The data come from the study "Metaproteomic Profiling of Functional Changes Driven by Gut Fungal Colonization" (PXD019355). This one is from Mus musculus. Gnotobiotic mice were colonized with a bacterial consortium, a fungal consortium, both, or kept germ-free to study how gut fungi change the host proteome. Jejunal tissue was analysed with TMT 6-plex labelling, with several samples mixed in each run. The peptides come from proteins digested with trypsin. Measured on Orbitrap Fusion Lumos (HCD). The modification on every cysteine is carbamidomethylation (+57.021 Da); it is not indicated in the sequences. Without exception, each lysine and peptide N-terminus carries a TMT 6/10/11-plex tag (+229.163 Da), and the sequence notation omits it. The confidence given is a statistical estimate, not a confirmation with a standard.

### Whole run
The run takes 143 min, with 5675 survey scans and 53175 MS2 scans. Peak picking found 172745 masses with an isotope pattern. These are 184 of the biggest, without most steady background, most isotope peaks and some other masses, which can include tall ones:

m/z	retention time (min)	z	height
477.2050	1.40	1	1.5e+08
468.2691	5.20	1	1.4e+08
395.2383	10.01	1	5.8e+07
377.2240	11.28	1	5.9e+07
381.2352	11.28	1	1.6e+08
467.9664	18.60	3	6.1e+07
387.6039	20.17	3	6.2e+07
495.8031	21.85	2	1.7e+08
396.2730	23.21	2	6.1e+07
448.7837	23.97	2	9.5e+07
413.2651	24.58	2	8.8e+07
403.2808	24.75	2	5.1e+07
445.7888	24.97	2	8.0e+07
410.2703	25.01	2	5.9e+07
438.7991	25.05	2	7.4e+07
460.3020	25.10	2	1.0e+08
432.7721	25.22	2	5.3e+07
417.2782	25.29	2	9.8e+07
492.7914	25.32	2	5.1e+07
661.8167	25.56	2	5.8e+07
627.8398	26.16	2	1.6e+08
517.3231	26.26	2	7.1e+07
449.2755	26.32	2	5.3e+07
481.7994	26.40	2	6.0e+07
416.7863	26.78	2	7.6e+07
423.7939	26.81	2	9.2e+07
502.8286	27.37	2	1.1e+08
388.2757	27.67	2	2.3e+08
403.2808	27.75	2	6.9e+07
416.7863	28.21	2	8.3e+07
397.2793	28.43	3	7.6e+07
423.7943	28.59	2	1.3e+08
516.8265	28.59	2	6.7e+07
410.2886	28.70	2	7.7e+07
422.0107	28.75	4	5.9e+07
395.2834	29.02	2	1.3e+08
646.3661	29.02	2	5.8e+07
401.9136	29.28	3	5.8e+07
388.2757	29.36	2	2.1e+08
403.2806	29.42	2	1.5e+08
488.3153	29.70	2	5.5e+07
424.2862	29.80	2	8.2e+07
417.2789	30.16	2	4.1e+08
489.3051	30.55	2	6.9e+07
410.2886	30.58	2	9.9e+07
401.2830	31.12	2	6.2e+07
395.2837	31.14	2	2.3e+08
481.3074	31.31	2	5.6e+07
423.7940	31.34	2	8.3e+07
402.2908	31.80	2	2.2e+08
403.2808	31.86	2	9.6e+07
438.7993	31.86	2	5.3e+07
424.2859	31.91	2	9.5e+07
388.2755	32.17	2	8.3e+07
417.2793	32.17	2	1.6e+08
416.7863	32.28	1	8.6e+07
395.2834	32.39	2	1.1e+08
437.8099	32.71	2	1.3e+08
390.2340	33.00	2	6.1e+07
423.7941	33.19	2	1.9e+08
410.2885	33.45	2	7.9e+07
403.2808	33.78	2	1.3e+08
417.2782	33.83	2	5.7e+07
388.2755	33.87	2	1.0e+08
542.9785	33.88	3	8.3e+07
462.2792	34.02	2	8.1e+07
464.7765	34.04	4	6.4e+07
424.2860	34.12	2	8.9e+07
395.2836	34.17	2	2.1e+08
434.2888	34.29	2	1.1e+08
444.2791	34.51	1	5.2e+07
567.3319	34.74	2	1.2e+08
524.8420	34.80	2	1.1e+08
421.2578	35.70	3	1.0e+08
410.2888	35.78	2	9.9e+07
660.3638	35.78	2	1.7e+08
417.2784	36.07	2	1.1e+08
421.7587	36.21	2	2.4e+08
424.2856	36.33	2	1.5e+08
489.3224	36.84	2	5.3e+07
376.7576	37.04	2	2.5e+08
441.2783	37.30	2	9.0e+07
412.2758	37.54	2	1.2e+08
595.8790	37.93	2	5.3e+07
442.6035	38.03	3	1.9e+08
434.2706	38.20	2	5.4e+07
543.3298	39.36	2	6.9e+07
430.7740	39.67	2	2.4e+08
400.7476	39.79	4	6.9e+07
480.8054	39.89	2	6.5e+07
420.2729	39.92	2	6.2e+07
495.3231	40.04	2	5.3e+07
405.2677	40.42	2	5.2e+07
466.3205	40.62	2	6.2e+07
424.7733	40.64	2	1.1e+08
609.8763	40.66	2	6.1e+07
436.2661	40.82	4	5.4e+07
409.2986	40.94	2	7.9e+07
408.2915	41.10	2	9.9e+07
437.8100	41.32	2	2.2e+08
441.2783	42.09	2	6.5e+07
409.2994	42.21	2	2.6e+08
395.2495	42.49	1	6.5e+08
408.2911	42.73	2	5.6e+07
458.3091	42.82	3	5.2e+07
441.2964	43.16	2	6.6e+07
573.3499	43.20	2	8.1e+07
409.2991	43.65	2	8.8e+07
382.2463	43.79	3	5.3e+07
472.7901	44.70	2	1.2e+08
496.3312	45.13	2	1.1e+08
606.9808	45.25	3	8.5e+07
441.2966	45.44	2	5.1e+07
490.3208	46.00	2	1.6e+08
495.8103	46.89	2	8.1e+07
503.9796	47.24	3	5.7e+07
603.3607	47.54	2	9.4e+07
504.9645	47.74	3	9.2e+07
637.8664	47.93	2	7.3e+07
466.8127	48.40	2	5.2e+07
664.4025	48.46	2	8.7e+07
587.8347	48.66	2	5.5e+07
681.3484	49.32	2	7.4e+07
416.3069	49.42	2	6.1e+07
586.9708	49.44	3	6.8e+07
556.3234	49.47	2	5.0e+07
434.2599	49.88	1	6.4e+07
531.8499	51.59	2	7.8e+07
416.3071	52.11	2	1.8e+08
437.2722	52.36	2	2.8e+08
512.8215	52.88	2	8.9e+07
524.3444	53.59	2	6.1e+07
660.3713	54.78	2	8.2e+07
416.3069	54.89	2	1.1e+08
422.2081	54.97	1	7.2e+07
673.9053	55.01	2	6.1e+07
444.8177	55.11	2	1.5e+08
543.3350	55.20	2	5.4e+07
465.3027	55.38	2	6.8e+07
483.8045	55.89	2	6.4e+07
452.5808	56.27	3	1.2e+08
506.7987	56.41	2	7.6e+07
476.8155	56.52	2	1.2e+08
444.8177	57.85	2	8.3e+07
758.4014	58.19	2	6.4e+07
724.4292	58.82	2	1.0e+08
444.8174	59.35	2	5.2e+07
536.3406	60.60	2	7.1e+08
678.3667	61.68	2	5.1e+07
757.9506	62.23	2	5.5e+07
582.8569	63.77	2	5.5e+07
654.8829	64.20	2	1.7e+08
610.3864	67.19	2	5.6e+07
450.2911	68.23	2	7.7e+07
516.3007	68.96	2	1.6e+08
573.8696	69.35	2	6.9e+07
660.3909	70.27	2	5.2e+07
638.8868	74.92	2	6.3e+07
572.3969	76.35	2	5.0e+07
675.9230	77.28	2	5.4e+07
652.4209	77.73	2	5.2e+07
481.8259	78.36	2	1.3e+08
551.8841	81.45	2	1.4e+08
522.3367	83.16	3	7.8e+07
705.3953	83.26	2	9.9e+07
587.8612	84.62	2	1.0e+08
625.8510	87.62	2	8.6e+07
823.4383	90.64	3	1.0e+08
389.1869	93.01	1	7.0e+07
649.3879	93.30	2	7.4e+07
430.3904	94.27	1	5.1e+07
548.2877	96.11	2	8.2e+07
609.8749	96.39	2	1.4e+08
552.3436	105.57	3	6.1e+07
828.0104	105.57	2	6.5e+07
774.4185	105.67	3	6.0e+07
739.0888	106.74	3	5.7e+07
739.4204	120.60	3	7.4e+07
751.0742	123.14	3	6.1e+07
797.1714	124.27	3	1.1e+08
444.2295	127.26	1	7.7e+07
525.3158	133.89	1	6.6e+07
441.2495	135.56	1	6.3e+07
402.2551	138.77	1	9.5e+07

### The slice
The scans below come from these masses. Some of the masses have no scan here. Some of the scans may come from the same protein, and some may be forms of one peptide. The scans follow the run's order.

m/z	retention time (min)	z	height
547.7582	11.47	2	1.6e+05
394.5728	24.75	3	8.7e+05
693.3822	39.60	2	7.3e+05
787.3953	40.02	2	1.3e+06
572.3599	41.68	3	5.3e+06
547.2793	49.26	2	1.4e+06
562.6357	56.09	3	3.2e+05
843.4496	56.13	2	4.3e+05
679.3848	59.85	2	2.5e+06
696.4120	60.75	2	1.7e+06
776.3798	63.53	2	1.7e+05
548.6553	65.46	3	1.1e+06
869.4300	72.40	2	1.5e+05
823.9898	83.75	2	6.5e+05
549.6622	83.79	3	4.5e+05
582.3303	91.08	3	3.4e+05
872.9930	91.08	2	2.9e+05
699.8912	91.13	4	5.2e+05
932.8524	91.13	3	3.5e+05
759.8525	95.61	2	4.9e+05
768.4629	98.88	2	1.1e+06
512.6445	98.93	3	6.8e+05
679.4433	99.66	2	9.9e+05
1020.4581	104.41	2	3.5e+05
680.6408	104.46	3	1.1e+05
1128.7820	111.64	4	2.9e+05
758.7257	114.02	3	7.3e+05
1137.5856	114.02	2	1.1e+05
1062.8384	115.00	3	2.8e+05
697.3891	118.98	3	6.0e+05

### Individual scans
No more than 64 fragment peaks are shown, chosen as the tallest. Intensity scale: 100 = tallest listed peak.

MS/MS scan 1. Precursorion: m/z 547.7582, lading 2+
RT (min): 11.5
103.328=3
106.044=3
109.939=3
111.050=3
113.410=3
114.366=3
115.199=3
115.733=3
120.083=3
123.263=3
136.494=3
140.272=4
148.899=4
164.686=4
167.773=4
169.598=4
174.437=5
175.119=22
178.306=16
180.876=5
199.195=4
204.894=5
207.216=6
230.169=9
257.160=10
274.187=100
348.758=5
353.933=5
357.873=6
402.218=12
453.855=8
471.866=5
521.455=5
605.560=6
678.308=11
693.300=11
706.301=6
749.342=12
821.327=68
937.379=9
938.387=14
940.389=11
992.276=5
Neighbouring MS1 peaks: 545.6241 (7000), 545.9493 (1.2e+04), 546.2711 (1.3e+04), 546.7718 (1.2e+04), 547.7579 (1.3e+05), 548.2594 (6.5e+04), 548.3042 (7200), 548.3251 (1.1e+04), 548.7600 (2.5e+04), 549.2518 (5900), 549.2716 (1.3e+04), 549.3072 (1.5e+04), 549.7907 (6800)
Assignment: GDGSCDVR
Estimated probability: 0.40
From: Filamin-A (Flna, Q8BTM8) (or a close relative), if the peptide is right
Assignments: 175.119 y1; 274.187 y2; 693.300 y6; 402.218 b2; 706.301 b5; 821.327 b6; 257.160 y2-NH3; 678.308 a5; 230.169 whole tag

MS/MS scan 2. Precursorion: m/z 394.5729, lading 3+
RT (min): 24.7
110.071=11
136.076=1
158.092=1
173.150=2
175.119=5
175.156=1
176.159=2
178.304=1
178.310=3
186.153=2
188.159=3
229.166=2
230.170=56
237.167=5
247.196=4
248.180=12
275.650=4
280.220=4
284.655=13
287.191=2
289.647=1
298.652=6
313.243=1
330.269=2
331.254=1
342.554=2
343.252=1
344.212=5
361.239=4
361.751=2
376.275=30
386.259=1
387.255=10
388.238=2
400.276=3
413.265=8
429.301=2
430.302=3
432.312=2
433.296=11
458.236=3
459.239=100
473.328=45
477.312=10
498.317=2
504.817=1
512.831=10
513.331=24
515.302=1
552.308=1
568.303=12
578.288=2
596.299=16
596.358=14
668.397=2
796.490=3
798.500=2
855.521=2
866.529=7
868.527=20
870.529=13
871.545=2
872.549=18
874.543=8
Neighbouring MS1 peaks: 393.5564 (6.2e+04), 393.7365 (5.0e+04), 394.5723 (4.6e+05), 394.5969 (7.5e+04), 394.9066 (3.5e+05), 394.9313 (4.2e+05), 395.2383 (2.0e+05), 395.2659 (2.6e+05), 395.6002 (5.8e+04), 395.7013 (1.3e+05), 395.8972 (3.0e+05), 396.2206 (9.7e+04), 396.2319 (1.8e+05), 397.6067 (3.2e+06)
Assignment: GGDHIPK
Estimated probability: 0.99
From: Filamin-A (Flna, Q8BTM8)
Assignments: 376.275 y1; 473.328 y2; 237.167 y2^2+; 287.191 b1; 344.212 b2; 459.239 b3; 596.299 b4; 298.652 b4^2+; 578.288 b4-H2O; 289.647 b4-H2O^2+; 568.303 a4; 110.071 Imm-H; 230.170 whole tag

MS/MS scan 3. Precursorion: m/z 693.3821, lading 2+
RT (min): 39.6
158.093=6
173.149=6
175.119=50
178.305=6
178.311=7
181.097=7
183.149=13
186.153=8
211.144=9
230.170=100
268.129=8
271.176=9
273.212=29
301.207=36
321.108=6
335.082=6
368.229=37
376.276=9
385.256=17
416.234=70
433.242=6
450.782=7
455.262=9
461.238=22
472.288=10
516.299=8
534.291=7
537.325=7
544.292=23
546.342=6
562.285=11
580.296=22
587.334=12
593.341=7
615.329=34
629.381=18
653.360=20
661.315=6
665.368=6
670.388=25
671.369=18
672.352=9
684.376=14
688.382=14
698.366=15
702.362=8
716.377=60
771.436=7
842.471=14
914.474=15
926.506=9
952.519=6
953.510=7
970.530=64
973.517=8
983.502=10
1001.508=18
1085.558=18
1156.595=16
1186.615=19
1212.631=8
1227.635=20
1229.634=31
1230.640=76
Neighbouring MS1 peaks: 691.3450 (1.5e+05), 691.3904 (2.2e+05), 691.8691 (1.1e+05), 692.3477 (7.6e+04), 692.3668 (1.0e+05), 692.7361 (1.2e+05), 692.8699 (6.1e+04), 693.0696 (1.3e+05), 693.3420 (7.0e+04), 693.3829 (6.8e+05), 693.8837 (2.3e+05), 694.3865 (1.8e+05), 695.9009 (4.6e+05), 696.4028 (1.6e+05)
Assignment: ADQATPTSPIR
Estimated probability: 0.99
From: Filamin-A (Flna, Q8BTM8)
Assignments: 175.119 y1; 385.256 y3; 472.288 y4; 670.388 y6; 771.436 y7; 842.471 y8; 970.530 y9; 1085.558 y10; 301.207 b1; 416.234 b2; 544.292 b3; 615.329 b4; 716.377 b5; 914.474 b7; 1001.508 b8; 158.093 y1-NH3; 271.176 y2-NH3; 368.229 y3-NH3; 455.262 y4-NH3; 653.360 y6-NH3; 952.519 y9-H2O; 953.510 y9-NH3; 698.366 b5-H2O; 983.502 b8-H2O; 273.212 a1; 516.299 a3; 587.334 a4; 688.382 a5; 973.517 a8; 684.376 parent-H2O^2+; 183.149 internal-PI-CO; 211.144 internal-PI; 230.170 whole tag

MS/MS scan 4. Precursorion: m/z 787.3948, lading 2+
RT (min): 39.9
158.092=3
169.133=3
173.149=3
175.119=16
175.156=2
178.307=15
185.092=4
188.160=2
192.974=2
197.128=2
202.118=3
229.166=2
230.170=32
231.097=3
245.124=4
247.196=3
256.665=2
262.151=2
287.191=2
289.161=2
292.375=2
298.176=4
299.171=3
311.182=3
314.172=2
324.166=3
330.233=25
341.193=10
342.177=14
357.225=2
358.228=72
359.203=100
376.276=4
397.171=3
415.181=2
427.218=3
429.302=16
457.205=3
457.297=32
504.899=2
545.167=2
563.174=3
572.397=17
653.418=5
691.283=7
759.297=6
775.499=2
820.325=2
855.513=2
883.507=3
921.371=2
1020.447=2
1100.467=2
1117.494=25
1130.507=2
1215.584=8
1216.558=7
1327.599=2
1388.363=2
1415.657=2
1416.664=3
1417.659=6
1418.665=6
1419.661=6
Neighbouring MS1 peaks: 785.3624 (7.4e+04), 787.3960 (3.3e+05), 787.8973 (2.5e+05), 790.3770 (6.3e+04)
Assignment: QVPVTEGCDPSR
Estimated probability: 0.99
From: Filamin-A (Flna, Q8BTM8)
Assignments: 175.119 y1; 262.151 y2; 359.203 y3; 691.283 y6; 820.325 y7; 921.371 y8; 1020.447 y9; 1117.494 y10; 1216.558 y11; 358.228 b1; 457.297 b2; 653.418 b4; 883.507 b6; 1215.584 b9; 158.092 y1-NH3; 245.124 y2-NH3; 341.193 y3-H2O; 342.177 y3-NH3; 457.205 y4-NH3; 1100.467 y10-NH3; 330.233 a1; 429.302 a2; 855.513 a6; 169.133 internal-VP-CO; 185.092 internal-PS; 197.128 internal-VP; 231.097 internal-TE; 298.176 internal-PVT; 427.218 internal-PVTE; 230.170 whole tag

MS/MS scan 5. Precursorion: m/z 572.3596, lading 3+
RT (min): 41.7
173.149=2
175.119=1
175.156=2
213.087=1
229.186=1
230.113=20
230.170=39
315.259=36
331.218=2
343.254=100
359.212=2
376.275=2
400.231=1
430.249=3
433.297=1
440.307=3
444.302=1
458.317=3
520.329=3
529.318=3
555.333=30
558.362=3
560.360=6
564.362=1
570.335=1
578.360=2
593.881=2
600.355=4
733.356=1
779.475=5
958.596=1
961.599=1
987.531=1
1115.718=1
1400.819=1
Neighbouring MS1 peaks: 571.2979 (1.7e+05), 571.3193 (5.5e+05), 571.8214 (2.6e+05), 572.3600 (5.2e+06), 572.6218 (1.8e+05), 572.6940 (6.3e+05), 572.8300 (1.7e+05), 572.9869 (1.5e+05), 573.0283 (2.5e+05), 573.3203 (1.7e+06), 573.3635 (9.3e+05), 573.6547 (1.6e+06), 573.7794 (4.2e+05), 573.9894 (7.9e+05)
Assignment: EAVAPTKPSK
Estimated probability: 0.90
From: Filamin-A (Flna, Q8BTM8)
Assignments: 376.275 y1; 560.360 y3; 1115.718 y6; 558.362 y6^2+; 593.881 y7^2+; 359.212 b1; 430.249 b2; 529.318 b3; 600.355 b4; 578.360 b7^2+; 331.218 a1; 230.170 whole tag

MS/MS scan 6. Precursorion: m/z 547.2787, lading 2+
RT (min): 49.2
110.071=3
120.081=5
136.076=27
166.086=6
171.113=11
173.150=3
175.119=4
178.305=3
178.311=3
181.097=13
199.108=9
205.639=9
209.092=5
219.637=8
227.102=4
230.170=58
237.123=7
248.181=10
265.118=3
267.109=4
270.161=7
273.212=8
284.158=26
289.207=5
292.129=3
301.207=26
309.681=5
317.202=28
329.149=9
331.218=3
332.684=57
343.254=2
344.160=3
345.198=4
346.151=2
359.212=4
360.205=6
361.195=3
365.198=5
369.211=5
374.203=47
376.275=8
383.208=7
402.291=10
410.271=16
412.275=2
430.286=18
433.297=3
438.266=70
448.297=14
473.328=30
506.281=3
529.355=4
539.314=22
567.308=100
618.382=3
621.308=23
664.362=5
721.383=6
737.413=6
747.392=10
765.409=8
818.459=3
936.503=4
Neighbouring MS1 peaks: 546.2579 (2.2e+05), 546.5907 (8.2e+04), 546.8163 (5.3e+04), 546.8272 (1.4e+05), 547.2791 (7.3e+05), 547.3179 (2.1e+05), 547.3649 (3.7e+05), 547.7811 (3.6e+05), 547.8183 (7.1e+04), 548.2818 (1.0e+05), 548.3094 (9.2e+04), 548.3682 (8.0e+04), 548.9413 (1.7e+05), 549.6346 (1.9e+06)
Assignment: AHEPTYF
Estimated probability: 0.98
From: Filamin-A (Flna, Q8BTM8)
Assignments: 166.086 y1; 329.149 y2; 301.207 b1; 438.266 b2; 567.308 b3; 664.362 b4; 332.684 b4^2+; 765.409 b5; 383.208 b5^2+; 747.392 b5-H2O; 374.203 b5-H2O^2+; 273.212 a1; 410.271 a2; 539.314 a3; 737.413 a5; 171.113 internal-PT-CO; 181.097 internal-PT-H2O; 199.108 internal-PT; 209.092 internal-EP-H2O; 227.102 internal-EP; 237.123 internal-TY-CO; 265.118 internal-TY; 267.109 internal-HE; 110.071 Imm-H; 120.081 Imm-F; 136.076 Imm-Y; 230.170 whole tag

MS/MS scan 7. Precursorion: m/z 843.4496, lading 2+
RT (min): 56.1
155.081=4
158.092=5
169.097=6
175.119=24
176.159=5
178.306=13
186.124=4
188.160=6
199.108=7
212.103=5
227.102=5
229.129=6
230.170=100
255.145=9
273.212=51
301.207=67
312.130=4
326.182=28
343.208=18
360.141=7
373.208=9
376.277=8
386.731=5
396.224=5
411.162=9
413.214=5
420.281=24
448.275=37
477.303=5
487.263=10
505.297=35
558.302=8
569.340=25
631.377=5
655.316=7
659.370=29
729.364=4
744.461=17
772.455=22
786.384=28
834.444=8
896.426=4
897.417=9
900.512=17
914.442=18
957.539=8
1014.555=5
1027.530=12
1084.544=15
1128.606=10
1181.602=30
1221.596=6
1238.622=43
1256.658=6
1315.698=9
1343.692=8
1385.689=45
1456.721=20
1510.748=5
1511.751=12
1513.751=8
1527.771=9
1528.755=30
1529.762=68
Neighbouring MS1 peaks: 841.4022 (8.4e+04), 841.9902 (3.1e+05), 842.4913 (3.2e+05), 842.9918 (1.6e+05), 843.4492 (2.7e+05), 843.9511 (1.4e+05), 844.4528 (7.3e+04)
Assignment: AFGPGLQGGNAGSPAR
Estimated probability: 0.99
From: Filamin-A (Flna, Q8BTM8)
Assignments: 175.119 y1; 343.208 y3; 487.263 y5; 558.302 y6; 729.364 y8; 786.384 y9; 914.442 y10; 1027.530 y11; 1084.544 y12; 1181.602 y13; 1238.622 y14; 1385.689 y15; 301.207 b1; 448.275 b2; 505.297 b3; 659.370 b5; 772.455 b6; 900.512 b7; 957.539 b8; 1014.555 b9; 1128.606 b10; 1256.658 b12; 1343.692 b13; 158.092 y1-NH3; 229.129 y2-NH3; 326.182 y3-NH3; 413.214 y4-NH3; 655.316 y7-NH3; 896.426 y10-H2O; 897.417 y10-NH3; 1221.596 y14-NH3; 273.212 a1; 420.281 a2; 477.303 a3; 631.377 a5; 744.461 a6; 1315.698 a13; 834.444 parent-H2O^2+; 155.081 internal-GP; 169.097 internal-PA; 212.103 internal-GPG; 396.224 internal-PGLQ; 230.170 whole tag

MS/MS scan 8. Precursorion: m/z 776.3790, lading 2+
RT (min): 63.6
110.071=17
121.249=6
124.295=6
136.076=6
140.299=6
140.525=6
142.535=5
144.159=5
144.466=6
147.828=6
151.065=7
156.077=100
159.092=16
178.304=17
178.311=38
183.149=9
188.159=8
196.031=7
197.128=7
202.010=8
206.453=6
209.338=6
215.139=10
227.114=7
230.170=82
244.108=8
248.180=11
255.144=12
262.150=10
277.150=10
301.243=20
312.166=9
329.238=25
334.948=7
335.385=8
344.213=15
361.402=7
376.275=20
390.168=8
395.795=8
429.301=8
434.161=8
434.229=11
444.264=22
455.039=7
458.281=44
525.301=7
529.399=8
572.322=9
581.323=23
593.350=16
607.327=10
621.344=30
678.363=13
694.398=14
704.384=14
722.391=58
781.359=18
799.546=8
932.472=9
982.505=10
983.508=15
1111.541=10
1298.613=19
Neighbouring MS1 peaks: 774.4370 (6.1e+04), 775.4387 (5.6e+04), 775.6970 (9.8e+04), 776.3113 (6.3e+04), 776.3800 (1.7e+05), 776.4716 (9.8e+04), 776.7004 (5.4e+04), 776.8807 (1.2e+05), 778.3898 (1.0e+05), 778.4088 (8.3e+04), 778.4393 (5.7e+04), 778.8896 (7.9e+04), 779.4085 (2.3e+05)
Assignment: VEYTPYEEGVH
Estimated probability: 0.99
From: Filamin-A (Flna, Q8BTM8)
Assignments: 156.077 y1; 255.144 y2; 312.166 y3; 329.238 b1; 458.281 b2; 621.344 b3; 722.391 b4; 982.505 b6; 1111.541 b7; 704.384 b4-H2O; 301.243 a1; 593.350 a3; 694.398 a4; 390.168 internal-PYE; 110.071 Imm-H; 136.076 Imm-Y; 230.170 whole tag

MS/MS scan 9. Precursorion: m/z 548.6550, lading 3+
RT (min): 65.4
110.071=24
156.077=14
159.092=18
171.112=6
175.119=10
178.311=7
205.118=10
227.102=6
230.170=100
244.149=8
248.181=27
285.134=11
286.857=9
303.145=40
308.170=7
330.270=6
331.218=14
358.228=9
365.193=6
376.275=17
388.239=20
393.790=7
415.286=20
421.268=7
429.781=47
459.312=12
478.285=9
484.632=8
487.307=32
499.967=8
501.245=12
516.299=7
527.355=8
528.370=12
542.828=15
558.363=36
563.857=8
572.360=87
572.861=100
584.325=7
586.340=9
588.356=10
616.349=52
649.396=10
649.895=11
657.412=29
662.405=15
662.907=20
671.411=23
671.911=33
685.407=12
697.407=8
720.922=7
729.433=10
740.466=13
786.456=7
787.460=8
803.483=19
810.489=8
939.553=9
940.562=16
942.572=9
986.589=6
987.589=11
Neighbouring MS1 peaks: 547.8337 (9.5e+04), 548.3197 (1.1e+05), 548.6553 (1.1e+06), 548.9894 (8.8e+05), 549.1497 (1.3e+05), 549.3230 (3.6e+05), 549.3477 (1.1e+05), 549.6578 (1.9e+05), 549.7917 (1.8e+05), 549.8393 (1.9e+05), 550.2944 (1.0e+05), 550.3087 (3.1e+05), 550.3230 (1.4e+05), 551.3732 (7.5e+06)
Assignment: TGVELGKPTHF
Estimated probability: 0.99
From: Filamin-A (Flna, Q8BTM8)
Assignments: 303.145 y2; 501.245 y4; 331.218 b1; 388.239 b2; 487.307 b3; 616.349 b4; 729.433 b5; 786.456 b6; 572.360 b7^2+; 671.411 b9^2+; 285.134 y2-H2O; 662.405 b9-H2O^2+; 459.312 a3; 588.356 a4; 528.370 internal-LGK; 657.412 internal-ELGK; 110.071 Imm-H; 230.170 whole tag; 572.861 b7^2+ isotope; 662.907 b9-H2O^2+ isotope; 671.911 b9^2+ isotope

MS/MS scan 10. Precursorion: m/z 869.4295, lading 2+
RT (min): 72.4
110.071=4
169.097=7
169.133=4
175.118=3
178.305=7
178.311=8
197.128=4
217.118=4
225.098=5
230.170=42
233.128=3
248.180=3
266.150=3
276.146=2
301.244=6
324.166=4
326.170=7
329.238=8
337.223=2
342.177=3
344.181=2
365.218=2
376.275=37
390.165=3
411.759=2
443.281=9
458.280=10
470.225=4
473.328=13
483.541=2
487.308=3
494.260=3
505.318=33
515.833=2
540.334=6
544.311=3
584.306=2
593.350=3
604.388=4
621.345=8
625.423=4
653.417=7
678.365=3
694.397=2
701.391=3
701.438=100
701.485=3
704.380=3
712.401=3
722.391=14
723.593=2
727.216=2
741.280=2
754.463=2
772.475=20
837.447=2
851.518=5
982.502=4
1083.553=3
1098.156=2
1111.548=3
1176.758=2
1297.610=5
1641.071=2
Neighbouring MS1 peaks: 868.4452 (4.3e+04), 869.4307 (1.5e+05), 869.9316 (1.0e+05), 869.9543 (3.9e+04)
Compared with scan 8, the neutral mass is about 186.10 Da heavier. Shared peaks include scan 8's b1, b2, b3, b4, b6 and b7. Moved by the same mass: that scan's y1 to 342.177 (y3 here).
Assignment: VEYTPYEEGVHSV
Estimated probability: 0.99
From: Filamin-A (Flna, Q8BTM8)
Assignments: 342.177 y3; 329.238 b1; 458.280 b2; 621.345 b3; 722.391 b4; 982.502 b6; 1111.548 b7; 1297.610 b9; 324.166 y3-H2O; 704.380 b4-H2O; 301.244 a1; 593.350 a3; 694.397 a4; 1083.553 a7; 110.071 Imm-H; 230.170 whole tag

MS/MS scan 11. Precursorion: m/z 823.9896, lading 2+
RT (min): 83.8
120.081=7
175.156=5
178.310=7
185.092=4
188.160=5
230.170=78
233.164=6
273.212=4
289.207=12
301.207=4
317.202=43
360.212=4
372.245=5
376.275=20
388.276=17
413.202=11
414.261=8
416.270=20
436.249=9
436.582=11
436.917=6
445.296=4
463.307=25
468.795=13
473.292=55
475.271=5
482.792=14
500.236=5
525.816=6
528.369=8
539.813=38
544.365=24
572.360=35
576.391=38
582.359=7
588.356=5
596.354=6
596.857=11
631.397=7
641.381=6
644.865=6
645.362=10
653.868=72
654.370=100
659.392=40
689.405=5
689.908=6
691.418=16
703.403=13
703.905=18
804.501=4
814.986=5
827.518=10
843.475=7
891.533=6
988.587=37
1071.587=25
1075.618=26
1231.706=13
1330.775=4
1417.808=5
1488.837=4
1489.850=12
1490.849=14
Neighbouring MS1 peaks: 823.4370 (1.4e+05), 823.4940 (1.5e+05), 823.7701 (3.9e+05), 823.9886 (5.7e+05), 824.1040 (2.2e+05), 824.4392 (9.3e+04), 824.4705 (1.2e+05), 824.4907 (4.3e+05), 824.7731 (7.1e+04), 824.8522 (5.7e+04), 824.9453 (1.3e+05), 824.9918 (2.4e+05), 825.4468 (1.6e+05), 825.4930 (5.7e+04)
Assignment: SVGVSPSLDLSK
Estimated probability: 0.99
From: Filamin-A (Flna, Q8BTM8)
Assignments: 376.275 y1; 463.307 y2; 576.391 y3; 691.418 y4; 804.501 y5; 891.533 y6; 988.587 y7; 1075.618 y8; 1231.706 y10; 1330.775 y11; 317.202 b1; 416.270 b2; 473.292 b3; 572.360 b4; 659.392 b5; 843.475 b7; 1071.587 b9; 641.381 b5-H2O; 289.207 a1; 388.276 a2; 445.296 a3; 544.365 a4; 631.397 a5; 814.986 parent-H2O^2+; 185.092 internal-SP; 413.202 internal-PSLD; 230.170 whole tag

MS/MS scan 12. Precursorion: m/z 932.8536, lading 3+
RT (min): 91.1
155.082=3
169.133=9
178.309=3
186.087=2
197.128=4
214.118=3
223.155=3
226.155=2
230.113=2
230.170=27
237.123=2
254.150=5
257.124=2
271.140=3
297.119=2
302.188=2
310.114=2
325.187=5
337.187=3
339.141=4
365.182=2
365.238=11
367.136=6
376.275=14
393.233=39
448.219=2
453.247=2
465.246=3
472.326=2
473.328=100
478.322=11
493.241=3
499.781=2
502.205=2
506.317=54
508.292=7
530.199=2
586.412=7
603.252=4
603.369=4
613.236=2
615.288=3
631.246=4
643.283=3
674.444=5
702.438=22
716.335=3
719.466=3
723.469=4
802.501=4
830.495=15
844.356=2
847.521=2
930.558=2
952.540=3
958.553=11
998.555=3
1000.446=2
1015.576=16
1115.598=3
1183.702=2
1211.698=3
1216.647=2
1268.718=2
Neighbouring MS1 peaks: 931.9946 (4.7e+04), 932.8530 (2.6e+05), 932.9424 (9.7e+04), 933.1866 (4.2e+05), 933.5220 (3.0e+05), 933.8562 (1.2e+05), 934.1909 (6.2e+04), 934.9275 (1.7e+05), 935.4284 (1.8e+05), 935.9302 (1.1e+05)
Assignment: YIPVQQGPVGVNVTYGGDHIPK
Estimated probability: 0.99
From: Filamin-A (Flna, Q8BTM8)
Assignments: 376.275 y1; 473.328 y2; 586.412 y3; 723.469 y4; 952.540 y7; 1115.598 y8; 1216.647 y9; 393.233 b1; 506.317 b2; 603.369 b3; 702.438 b4; 830.495 b5; 958.553 b6; 1015.576 b7; 1211.698 b9; 1268.718 b10; 998.555 b7-NH3; 365.238 a1; 478.322 a2; 674.444 a4; 802.501 a5; 930.558 a6; 1183.702 a9; 155.082 internal-GP; 169.133 internal-PV-CO; 186.087 internal-QG; 197.128 internal-PV; 214.118 internal-VN; 254.150 internal-GPV; 257.124 internal-QQ; 271.140 internal-GVN; 310.114 internal-GDH; 325.187 internal-PVQ; 367.136 internal-GGDH; 453.247 internal-PVQQ; 230.170 whole tag

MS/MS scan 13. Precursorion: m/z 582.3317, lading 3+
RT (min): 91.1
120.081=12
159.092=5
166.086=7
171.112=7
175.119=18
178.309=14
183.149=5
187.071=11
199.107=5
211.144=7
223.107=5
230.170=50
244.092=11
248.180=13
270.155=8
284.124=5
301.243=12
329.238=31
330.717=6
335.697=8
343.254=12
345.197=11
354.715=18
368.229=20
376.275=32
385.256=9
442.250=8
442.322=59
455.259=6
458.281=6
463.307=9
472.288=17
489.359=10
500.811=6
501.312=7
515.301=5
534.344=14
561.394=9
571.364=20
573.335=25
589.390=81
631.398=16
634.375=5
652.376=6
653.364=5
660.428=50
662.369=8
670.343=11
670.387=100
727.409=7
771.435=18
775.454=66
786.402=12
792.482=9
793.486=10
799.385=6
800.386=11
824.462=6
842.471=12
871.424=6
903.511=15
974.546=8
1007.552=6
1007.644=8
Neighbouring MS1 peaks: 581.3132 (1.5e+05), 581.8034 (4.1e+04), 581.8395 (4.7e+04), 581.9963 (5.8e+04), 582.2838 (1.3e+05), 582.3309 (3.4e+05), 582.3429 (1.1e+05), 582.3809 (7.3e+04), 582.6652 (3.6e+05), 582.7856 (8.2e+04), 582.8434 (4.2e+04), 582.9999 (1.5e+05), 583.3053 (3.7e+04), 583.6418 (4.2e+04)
Compared with scan 3, this peptide measures about 359.22 Da heavier. Recurring here: scan 3's y1, y3, y4, y6, y7 and y8. Shifted by that mass: scan 3's b1 to 660.428 (b4 here), b2 to 775.454 (b5 here), b3 to 903.511 (b6 here), b4 to 974.546 (b7 here).
Assignment: VLFADQATPTSPIR
Estimated probability: 0.99
From: Filamin-A (Flna, Q8BTM8)
Assignments: 175.119 y1; 385.256 y3; 472.288 y4; 573.335 y5; 670.387 y6; 335.697 y6^2+; 771.435 y7; 842.471 y8; 329.238 b1; 442.322 b2; 589.390 b3; 660.428 b4; 775.454 b5; 903.511 b6; 974.546 b7; 368.229 y3-NH3; 455.259 y4-NH3; 652.376 y6-H2O; 653.364 y6-NH3; 824.462 y8-H2O; 301.243 a1; 561.394 a3; 171.112 internal-TP-CO; 183.149 internal-PI-CO; 187.071 internal-AD; 199.107 internal-TP; 211.144 internal-PI; 244.092 internal-DQ; 120.081 Imm-F; 230.170 whole tag

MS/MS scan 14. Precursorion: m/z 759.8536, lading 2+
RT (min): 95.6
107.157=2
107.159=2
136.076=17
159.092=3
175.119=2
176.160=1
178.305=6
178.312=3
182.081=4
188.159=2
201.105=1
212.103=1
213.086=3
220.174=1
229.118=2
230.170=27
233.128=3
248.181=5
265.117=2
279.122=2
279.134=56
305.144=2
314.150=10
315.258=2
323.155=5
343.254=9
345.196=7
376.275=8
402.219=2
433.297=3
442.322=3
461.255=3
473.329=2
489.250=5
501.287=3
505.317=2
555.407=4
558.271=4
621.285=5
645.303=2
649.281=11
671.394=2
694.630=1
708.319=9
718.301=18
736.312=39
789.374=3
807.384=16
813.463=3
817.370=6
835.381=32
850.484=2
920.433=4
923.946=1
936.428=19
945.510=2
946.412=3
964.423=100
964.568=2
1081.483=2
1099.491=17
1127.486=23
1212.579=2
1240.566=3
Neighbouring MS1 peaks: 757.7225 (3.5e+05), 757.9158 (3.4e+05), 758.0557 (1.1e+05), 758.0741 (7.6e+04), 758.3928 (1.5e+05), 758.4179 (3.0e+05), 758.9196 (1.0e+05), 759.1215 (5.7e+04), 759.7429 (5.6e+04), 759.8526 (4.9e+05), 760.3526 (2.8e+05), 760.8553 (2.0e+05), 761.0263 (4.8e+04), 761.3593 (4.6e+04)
Assignment: DGSCSVEYIPY
Estimated probability: 0.99
From: Filamin-A (Flna, Q8BTM8)
Assignments: 182.081 y1; 279.134 y2; 345.196 b1; 402.219 b2; 489.250 b3; 649.281 b4; 736.312 b5; 835.381 b6; 964.423 b7; 1127.486 b8; 1240.566 b9; 718.301 b5-H2O; 817.370 b6-H2O; 946.412 b7-H2O; 461.255 a3; 621.285 a4; 708.319 a5; 807.384 a6; 936.428 a7; 1099.491 a8; 1212.579 a9; 229.118 internal-VE; 136.076 Imm-Y; 230.170 whole tag

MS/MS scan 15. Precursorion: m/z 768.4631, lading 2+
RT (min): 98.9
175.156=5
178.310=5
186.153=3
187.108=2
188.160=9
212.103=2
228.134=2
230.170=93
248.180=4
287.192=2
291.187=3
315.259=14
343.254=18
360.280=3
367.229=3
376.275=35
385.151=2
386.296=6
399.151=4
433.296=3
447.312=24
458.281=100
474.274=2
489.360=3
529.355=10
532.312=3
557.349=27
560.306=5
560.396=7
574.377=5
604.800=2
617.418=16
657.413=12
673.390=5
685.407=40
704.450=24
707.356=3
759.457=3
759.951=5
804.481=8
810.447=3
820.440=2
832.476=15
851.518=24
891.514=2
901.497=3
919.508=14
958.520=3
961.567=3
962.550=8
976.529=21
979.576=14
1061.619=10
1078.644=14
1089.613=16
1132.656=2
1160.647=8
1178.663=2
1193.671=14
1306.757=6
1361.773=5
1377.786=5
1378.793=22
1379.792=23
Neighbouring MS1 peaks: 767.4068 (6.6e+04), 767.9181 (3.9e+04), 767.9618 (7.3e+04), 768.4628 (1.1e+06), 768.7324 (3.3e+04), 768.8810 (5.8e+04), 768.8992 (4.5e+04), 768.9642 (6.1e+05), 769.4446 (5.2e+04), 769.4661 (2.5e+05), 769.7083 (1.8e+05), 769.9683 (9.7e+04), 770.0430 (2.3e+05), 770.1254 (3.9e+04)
Assignment: LDVQFSGLAK
Estimated probability: 0.99
From: Filamin-A (Flna, Q8BTM8)
Assignments: 376.275 y1; 447.312 y2; 560.396 y3; 617.418 y4; 704.450 y5; 851.518 y6; 979.576 y7; 1078.644 y8; 1193.671 y9; 343.254 b1; 458.281 b2; 557.349 b3; 685.407 b4; 832.476 b5; 919.508 b6; 976.529 b7; 1089.613 b8; 1160.647 b9; 961.567 y7-H2O; 962.550 y7-NH3; 1061.619 y8-NH3; 901.497 b6-H2O; 958.520 b7-H2O; 315.259 a1; 529.355 a3; 657.413 a4; 804.481 a5; 891.514 a6; 1132.656 a9; 759.457 parent-H2O^2+; 759.951 parent-NH3^2+; 228.134 internal-VQ; 230.170 whole tag

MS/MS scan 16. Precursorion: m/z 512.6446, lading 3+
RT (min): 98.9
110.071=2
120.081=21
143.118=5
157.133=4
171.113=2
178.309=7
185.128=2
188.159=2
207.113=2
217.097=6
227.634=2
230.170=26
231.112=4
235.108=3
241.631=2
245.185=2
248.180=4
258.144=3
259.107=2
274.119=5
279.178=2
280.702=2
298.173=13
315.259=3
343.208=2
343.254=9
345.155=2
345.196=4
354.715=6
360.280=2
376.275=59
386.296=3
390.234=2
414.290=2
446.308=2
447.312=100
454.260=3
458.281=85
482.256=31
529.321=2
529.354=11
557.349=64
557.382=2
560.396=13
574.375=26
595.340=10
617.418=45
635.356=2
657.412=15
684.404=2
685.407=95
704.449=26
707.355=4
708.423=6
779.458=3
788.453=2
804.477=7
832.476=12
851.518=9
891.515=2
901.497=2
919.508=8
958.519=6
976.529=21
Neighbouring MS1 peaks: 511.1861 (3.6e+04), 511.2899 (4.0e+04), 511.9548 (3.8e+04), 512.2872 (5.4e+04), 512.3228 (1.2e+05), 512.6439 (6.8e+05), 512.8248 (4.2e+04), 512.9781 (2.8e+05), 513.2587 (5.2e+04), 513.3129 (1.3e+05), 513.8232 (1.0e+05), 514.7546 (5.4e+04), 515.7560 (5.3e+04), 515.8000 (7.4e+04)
The same neutral mass as scan 15, in a different charge state and at about the same time. The peaks in common include that scan's b6, b7, y1, y2, y3, y4, y5 and y6.
Assignment: LDVQFSGLAK
Estimated probability: 0.99
From: Filamin-A (Flna, Q8BTM8)
Assignments: 376.275 y1; 447.312 y2; 560.396 y3; 280.702 y3^2+; 617.418 y4; 704.449 y5; 851.518 y6; 343.254 b1; 458.281 b2; 557.349 b3; 685.407 b4; 832.476 b5; 919.508 b6; 976.529 b7; 901.497 b6-H2O; 958.519 b7-H2O; 315.259 a1; 529.354 a3; 657.412 a4; 804.477 a5; 891.515 a6; 143.118 internal-GL-CO; 157.133 internal-LA-CO; 171.113 internal-GL; 185.128 internal-LA; 207.113 internal-FS-CO; 217.097 internal-FS-H2O; 235.108 internal-FS; 258.144 internal-SGL; 120.081 Imm-F; 230.170 whole tag

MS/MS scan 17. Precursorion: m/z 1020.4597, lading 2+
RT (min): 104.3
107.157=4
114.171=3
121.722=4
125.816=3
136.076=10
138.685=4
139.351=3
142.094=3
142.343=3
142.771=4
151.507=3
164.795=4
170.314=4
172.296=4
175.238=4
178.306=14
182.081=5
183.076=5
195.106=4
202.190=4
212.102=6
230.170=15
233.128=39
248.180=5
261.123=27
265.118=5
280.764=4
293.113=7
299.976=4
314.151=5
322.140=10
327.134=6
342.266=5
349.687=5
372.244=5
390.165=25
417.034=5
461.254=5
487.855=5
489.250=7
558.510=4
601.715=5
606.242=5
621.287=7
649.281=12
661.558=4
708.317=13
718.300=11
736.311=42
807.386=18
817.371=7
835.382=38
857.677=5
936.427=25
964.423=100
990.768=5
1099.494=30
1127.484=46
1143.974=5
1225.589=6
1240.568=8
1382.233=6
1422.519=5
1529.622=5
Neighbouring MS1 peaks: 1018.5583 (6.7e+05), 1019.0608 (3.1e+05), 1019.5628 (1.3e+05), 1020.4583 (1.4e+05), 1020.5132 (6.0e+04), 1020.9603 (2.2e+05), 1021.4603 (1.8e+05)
Compared with scan 14, the neutral mass is about 521.21 Da heavier. The peaks in common include scan 14's b3, b4, b5, b6, b7, b8, b9 and y1.
Assignment: DGSCSVEYIPYEAGTY
Estimated probability: 0.99
From: Filamin-A (Flna, Q8BTM8)
Assignments: 182.081 y1; 489.250 b3; 649.281 b4; 736.311 b5; 835.382 b6; 964.423 b7; 1127.484 b8; 1240.568 b9; 265.118 y2-H2O; 322.140 y3-H2O; 718.300 b5-H2O; 817.371 b6-H2O; 461.254 a3; 621.287 a4; 708.317 a5; 807.386 a6; 936.427 a7; 1099.494 a8; 233.128 internal-PY-CO; 261.123 internal-PY; 293.113 internal-EY; 390.165 internal-PYE; 136.076 Imm-Y; 230.170 whole tag

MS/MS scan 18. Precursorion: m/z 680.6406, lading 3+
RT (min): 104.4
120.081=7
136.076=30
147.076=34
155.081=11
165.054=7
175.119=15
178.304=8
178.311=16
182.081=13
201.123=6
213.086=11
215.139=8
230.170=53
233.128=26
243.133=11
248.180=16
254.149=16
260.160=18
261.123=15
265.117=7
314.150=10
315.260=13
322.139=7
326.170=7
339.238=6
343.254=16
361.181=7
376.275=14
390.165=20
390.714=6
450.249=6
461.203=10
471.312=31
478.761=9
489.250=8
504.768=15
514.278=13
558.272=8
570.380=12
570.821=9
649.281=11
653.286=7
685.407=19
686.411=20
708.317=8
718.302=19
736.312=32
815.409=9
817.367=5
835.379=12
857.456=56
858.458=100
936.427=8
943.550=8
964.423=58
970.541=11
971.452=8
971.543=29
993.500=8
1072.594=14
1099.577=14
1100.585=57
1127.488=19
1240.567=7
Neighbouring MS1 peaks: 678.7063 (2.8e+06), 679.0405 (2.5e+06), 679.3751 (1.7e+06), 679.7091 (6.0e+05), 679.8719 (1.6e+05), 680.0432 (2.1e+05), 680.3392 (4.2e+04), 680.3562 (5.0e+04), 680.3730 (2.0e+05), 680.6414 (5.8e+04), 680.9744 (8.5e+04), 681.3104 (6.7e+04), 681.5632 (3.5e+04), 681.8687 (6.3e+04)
Same neutral mass as scan 17, in a different charge state and at about the same time. The peaks in common include scan 17's b3, b4, b5, b6, b7, b8, b9 and y1.
Assignment: DGSCSVEYIPYEAGTY
Estimated probability: 0.99
From: Filamin-A (Flna, Q8BTM8)
Assignments: 182.081 y1; 489.250 b3; 649.281 b4; 736.312 b5; 835.379 b6; 964.423 b7; 1127.488 b8; 1240.567 b9; 265.117 y2-H2O; 322.139 y3-H2O; 718.302 b5-H2O; 817.367 b6-H2O; 708.317 a5; 936.427 a7; 390.165 internal-PYE; 461.203 internal-PYEA; 136.076 Imm-Y; 230.170 whole tag

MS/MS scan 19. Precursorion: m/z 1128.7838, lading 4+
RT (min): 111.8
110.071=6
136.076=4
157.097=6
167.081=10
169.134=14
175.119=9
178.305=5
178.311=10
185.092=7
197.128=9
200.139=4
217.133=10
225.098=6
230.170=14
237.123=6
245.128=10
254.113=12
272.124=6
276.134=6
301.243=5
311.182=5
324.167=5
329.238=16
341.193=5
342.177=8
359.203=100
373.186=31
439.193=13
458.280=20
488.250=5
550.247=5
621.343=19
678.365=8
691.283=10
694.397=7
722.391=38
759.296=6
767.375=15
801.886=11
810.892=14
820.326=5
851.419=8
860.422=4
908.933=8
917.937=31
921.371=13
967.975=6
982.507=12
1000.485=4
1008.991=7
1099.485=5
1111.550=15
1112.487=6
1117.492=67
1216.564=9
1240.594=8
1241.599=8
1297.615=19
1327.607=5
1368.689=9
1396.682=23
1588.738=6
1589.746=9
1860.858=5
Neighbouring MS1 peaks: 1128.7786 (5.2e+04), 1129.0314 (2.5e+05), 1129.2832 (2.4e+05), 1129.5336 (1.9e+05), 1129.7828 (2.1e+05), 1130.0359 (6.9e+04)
Against scan 10, the neutral mass is about 2774.26 Da heavier. Recurring here: that scan's b1, b2, b3, b4, b6, b7 and b9.
Assignment: VEYTPYEEGVHSVDVTYDGSPVPSSPFQVPVTEGCDPSR
Estimated probability: 0.99
From: Filamin-A (Flna, Q8BTM8)
Assignments: 175.119 y1; 359.203 y3; 691.283 y6; 820.326 y7; 921.371 y8; 1117.492 y10; 1216.564 y11; 1588.738 y14; 329.238 b1; 458.280 b2; 621.343 b3; 722.391 b4; 982.507 b6; 1111.550 b7; 1240.594 b8; 1297.615 b9; 1396.682 b10; 767.375 b11^2+; 810.892 b12^2+; 860.422 b13^2+; 917.937 b14^2+; 245.128 y2-NH3; 341.193 y3-H2O; 342.177 y3-NH3; 1099.485 y10-H2O; 550.247 y10-H2O^2+; 801.886 b12-H2O^2+; 851.419 b13-H2O^2+; 908.933 b14-H2O^2+; 1008.991 b16-H2O^2+; 301.243 a1; 694.397 a4; 1368.689 a10; 157.097 internal-GV; 167.081 internal-SP-H2O; 169.134 internal-PV-CO; 185.092 internal-SP; 197.128 internal-PV; 225.098 internal-HS; 254.113 internal-PSS-H2O; 272.124 internal-PSS; 276.134 internal-FQ; 324.167 internal-VHS; 373.186 internal-PFQ; 439.193 internal-HSVD; 110.071 Imm-H; 136.076 Imm-Y; 230.170 whole tag; 1241.599 b8 isotope; 1589.746 y14 isotope

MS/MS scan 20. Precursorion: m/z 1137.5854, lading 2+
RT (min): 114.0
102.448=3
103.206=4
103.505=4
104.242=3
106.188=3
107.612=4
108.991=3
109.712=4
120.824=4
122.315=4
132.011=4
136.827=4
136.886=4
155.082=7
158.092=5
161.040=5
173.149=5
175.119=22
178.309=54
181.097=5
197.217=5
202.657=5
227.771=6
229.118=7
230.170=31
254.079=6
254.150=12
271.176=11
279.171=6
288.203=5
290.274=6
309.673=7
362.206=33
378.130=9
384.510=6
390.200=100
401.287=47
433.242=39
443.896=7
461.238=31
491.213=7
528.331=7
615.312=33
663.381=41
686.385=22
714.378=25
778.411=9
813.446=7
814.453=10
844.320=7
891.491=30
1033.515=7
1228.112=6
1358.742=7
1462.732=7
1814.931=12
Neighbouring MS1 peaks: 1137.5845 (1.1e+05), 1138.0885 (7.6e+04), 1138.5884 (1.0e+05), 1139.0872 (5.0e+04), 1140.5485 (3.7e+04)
Assignment: CAPGVVGPTEADIDFDIIR
Estimated probability: 0.99
From: Filamin-A (Flna, Q8BTM8)
Assignments: 175.119 y1; 288.203 y2; 401.287 y3; 663.381 y5; 778.411 y6; 891.491 y7; 390.200 b1; 461.238 b2; 615.312 b4; 714.378 b5; 813.446 b6; 158.092 y1-NH3; 271.176 y2-NH3; 362.206 a1; 433.242 a2; 686.385 a5; 155.082 internal-PG; 229.118 internal-DI; 254.150 internal-PGV; 378.130 internal-DFD; 491.213 internal-DIDF; 230.170 whole tag

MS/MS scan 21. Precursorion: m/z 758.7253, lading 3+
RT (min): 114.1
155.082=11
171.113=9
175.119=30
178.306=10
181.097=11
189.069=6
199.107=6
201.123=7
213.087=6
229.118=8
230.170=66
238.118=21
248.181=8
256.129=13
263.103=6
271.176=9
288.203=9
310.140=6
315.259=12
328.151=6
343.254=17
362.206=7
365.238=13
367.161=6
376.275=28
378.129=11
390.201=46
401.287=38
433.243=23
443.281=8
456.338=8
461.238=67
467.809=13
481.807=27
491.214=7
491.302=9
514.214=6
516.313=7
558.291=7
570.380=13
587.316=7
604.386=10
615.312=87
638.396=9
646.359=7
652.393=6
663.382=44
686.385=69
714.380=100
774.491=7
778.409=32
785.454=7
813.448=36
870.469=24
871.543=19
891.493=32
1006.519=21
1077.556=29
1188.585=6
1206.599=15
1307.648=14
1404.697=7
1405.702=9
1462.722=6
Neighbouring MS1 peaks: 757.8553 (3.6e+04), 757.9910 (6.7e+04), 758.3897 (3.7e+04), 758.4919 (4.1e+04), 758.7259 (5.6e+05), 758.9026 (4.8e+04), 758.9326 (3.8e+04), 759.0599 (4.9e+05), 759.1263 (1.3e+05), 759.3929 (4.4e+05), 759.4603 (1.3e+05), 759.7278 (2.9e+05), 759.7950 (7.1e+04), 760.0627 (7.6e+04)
Same neutral mass as scan 20, at another charge and at about the same time. Recurring here: scan 20's b5, b6, y1, y2, y3, y5, y6 and y7.
Assignment: CAPGVVGPTEADIDFDIIR
Estimated probability: 0.99
From: Filamin-A (Flna, Q8BTM8)
Assignments: 175.119 y1; 288.203 y2; 401.287 y3; 516.313 y4; 663.382 y5; 778.409 y6; 891.493 y7; 1006.519 y8; 1077.556 y9; 1206.599 y10; 1307.648 y11; 1404.697 y12; 390.201 b1; 461.238 b2; 558.291 b3; 615.312 b4; 714.380 b5; 813.448 b6; 870.469 b7; 271.176 y2-NH3; 646.359 y5-NH3; 1188.585 y10-H2O; 362.206 a1; 433.243 a2; 587.316 a4; 686.385 a5; 785.454 a6; 155.082 internal-PG; 171.113 internal-PT-CO; 181.097 internal-PT-H2O; 199.107 internal-PT; 201.123 internal-DI-CO; 229.118 internal-DI; 238.118 internal-GPT-H2O; 256.129 internal-GPT; 263.103 internal-DF; 310.140 internal-PTE-H2O; 328.151 internal-PTE; 378.129 internal-DFD; 491.214 internal-DIDF; 514.214 internal-PTEAD; 230.170 whole tag; 1405.702 y12 isotope

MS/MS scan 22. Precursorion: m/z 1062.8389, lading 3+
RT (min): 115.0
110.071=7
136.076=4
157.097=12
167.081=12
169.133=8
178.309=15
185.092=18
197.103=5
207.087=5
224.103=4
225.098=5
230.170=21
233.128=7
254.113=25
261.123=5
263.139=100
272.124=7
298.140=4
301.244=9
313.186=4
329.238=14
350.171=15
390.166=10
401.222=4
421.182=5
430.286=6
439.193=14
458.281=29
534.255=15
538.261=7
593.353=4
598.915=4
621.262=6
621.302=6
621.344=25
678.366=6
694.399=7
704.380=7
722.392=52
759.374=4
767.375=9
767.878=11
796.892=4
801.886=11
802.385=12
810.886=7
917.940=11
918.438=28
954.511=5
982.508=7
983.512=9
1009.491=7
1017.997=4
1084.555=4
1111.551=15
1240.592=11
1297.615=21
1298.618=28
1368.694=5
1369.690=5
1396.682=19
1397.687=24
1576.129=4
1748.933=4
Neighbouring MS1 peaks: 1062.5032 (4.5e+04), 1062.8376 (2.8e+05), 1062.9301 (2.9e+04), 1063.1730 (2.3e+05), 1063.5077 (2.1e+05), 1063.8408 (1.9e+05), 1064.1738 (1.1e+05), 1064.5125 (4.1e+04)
Relative to scan 19, the neutral mass is about 1325.61 Da lighter. The peaks in common include scan 19's b6, b7, b8, b9, b10, b11^2+, b12^2+ and b14^2+.
Assignment: VEYTPYEEGVHSVDVTYDGSPVPSSPF
Estimated probability: 0.99
From: Filamin-A (Flna, Q8BTM8)
Assignments: 263.139 y2; 350.171 y3; 534.255 y5; 329.238 b1; 458.281 b2; 621.344 b3; 722.392 b4; 982.508 b6; 1111.551 b7; 1240.592 b8; 1297.615 b9; 1396.682 b10; 767.375 b11^2+; 810.886 b12^2+; 917.940 b14^2+; 1017.997 b16^2+; 704.380 b4-H2O; 801.886 b12-H2O^2+; 301.244 a1; 430.286 a2; 593.353 a3; 694.399 a4; 954.511 a6; 1368.694 a10; 157.097 internal-GV; 167.081 internal-SP-H2O; 185.092 internal-SP; 197.103 internal-HS-CO; 207.087 internal-HS-H2O; 225.098 internal-HS; 233.128 internal-PY-CO; 254.113 internal-PSS-H2O; 261.123 internal-PY; 272.124 internal-PSS; 390.166 internal-PYE; 439.193 internal-HSVD; 110.071 Imm-H; 136.076 Imm-Y; 230.170 whole tag; 767.878 b11^2+ isotope; 802.385 b12-H2O^2+ isotope; 1298.618 b9 isotope; 1369.690 a10 isotope; 1397.687 b10 isotope

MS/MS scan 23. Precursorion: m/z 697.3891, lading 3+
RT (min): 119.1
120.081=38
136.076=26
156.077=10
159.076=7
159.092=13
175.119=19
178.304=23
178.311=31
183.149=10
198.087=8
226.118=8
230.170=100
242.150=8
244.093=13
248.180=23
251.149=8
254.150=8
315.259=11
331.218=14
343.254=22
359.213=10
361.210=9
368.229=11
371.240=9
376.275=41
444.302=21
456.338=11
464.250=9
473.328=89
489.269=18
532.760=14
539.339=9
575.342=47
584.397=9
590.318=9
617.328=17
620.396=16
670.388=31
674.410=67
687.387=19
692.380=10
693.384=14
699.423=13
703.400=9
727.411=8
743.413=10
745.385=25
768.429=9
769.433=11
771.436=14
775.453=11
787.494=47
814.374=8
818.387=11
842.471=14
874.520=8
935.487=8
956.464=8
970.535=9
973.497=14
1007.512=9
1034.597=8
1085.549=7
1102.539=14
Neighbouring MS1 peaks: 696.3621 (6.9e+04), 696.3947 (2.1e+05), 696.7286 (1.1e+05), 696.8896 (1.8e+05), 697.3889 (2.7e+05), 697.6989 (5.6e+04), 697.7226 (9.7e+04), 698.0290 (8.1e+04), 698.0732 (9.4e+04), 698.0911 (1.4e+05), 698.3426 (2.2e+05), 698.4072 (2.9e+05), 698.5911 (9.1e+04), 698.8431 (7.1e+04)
Relative to scan 13, the neutral mass is about 345.17 Da heavier. Recurring here: that scan's y1, y6, y7 and y8. Shifted by that mass: that scan's b1 to 674.410 (b4 here), b2 to 787.494 (b5 here).
Assignment: TIMVLFADQATPTSPIR
Estimated probability: 0.99
From: Filamin-A (Flna, Q8BTM8)
Assignments: 175.119 y1; 670.388 y6; 771.436 y7; 842.471 y8; 970.535 y9; 1085.549 y10; 331.218 b1; 444.302 b2; 575.342 b3; 674.410 b4; 787.494 b5; 368.229 y3-NH3; 120.081 Imm-F; 230.170 whole tag

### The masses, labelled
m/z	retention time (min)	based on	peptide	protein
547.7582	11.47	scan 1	GDGSCDVR (only a guess)	Flna (or a close relative), if the peptide is right
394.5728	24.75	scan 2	GGDHIPK	Flna
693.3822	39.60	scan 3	ADQATPTSPIR	Flna
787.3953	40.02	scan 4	QVPVTEGCDPSR	Flna
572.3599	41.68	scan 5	EAVAPTKPSK	Flna
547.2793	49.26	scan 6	AHEPTYF	Flna
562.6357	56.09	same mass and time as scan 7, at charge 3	AFGPGLQGGNAGSPAR	Flna
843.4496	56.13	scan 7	AFGPGLQGGNAGSPAR	Flna
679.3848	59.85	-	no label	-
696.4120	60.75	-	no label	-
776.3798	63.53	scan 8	VEYTPYEEGVH	Flna
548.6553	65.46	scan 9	TGVELGKPTHF	Flna
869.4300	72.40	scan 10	VEYTPYEEGVHSV	Flna
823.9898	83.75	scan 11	SVGVSPSLDLSK	Flna
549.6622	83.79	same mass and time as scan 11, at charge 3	SVGVSPSLDLSK	Flna
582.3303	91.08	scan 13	VLFADQATPTSPIR	Flna
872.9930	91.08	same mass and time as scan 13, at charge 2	VLFADQATPTSPIR	Flna
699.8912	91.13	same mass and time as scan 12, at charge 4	YIPVQQGPVGVNVTYGGDHIPK	Flna
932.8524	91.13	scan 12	YIPVQQGPVGVNVTYGGDHIPK	Flna
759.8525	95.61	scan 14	DGSCSVEYIPY	Flna
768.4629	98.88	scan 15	LDVQFSGLAK	Flna
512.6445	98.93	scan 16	LDVQFSGLAK	Flna
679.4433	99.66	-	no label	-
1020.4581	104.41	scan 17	DGSCSVEYIPYEAGTY	Flna
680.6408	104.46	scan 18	DGSCSVEYIPYEAGTY	Flna
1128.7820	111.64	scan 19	VEYTPYEEGVHSVDVTYDGSPVPSSPFQVPVTEGCDPSR	Flna
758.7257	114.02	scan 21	CAPGVVGPTEADIDFDIIR	Flna
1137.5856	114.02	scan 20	CAPGVVGPTEADIDFDIIR	Flna
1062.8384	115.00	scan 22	VEYTPYEEGVHSVDVTYDGSPVPSSPF	Flna
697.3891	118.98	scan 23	TIMVLFADQATPTSPIR	Flna

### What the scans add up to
- Scans 2, 3, 4, 5, 6, 7, 8, 9, 10, 11, 12, 13, 14, 15, 16, 17, 18, 19, 20, 21, 22 and 23: 19 peptides of Filamin-A (Flna, Q8BTM8). These scans cover residues 786-792, 810-828, 847-863, 885-895, 907-916, 937-958, 962-973, 1060-1069, 1072-1087, 1319-1357 and 1407-1422 of its 2647 residues. Scan 1 may belong here too.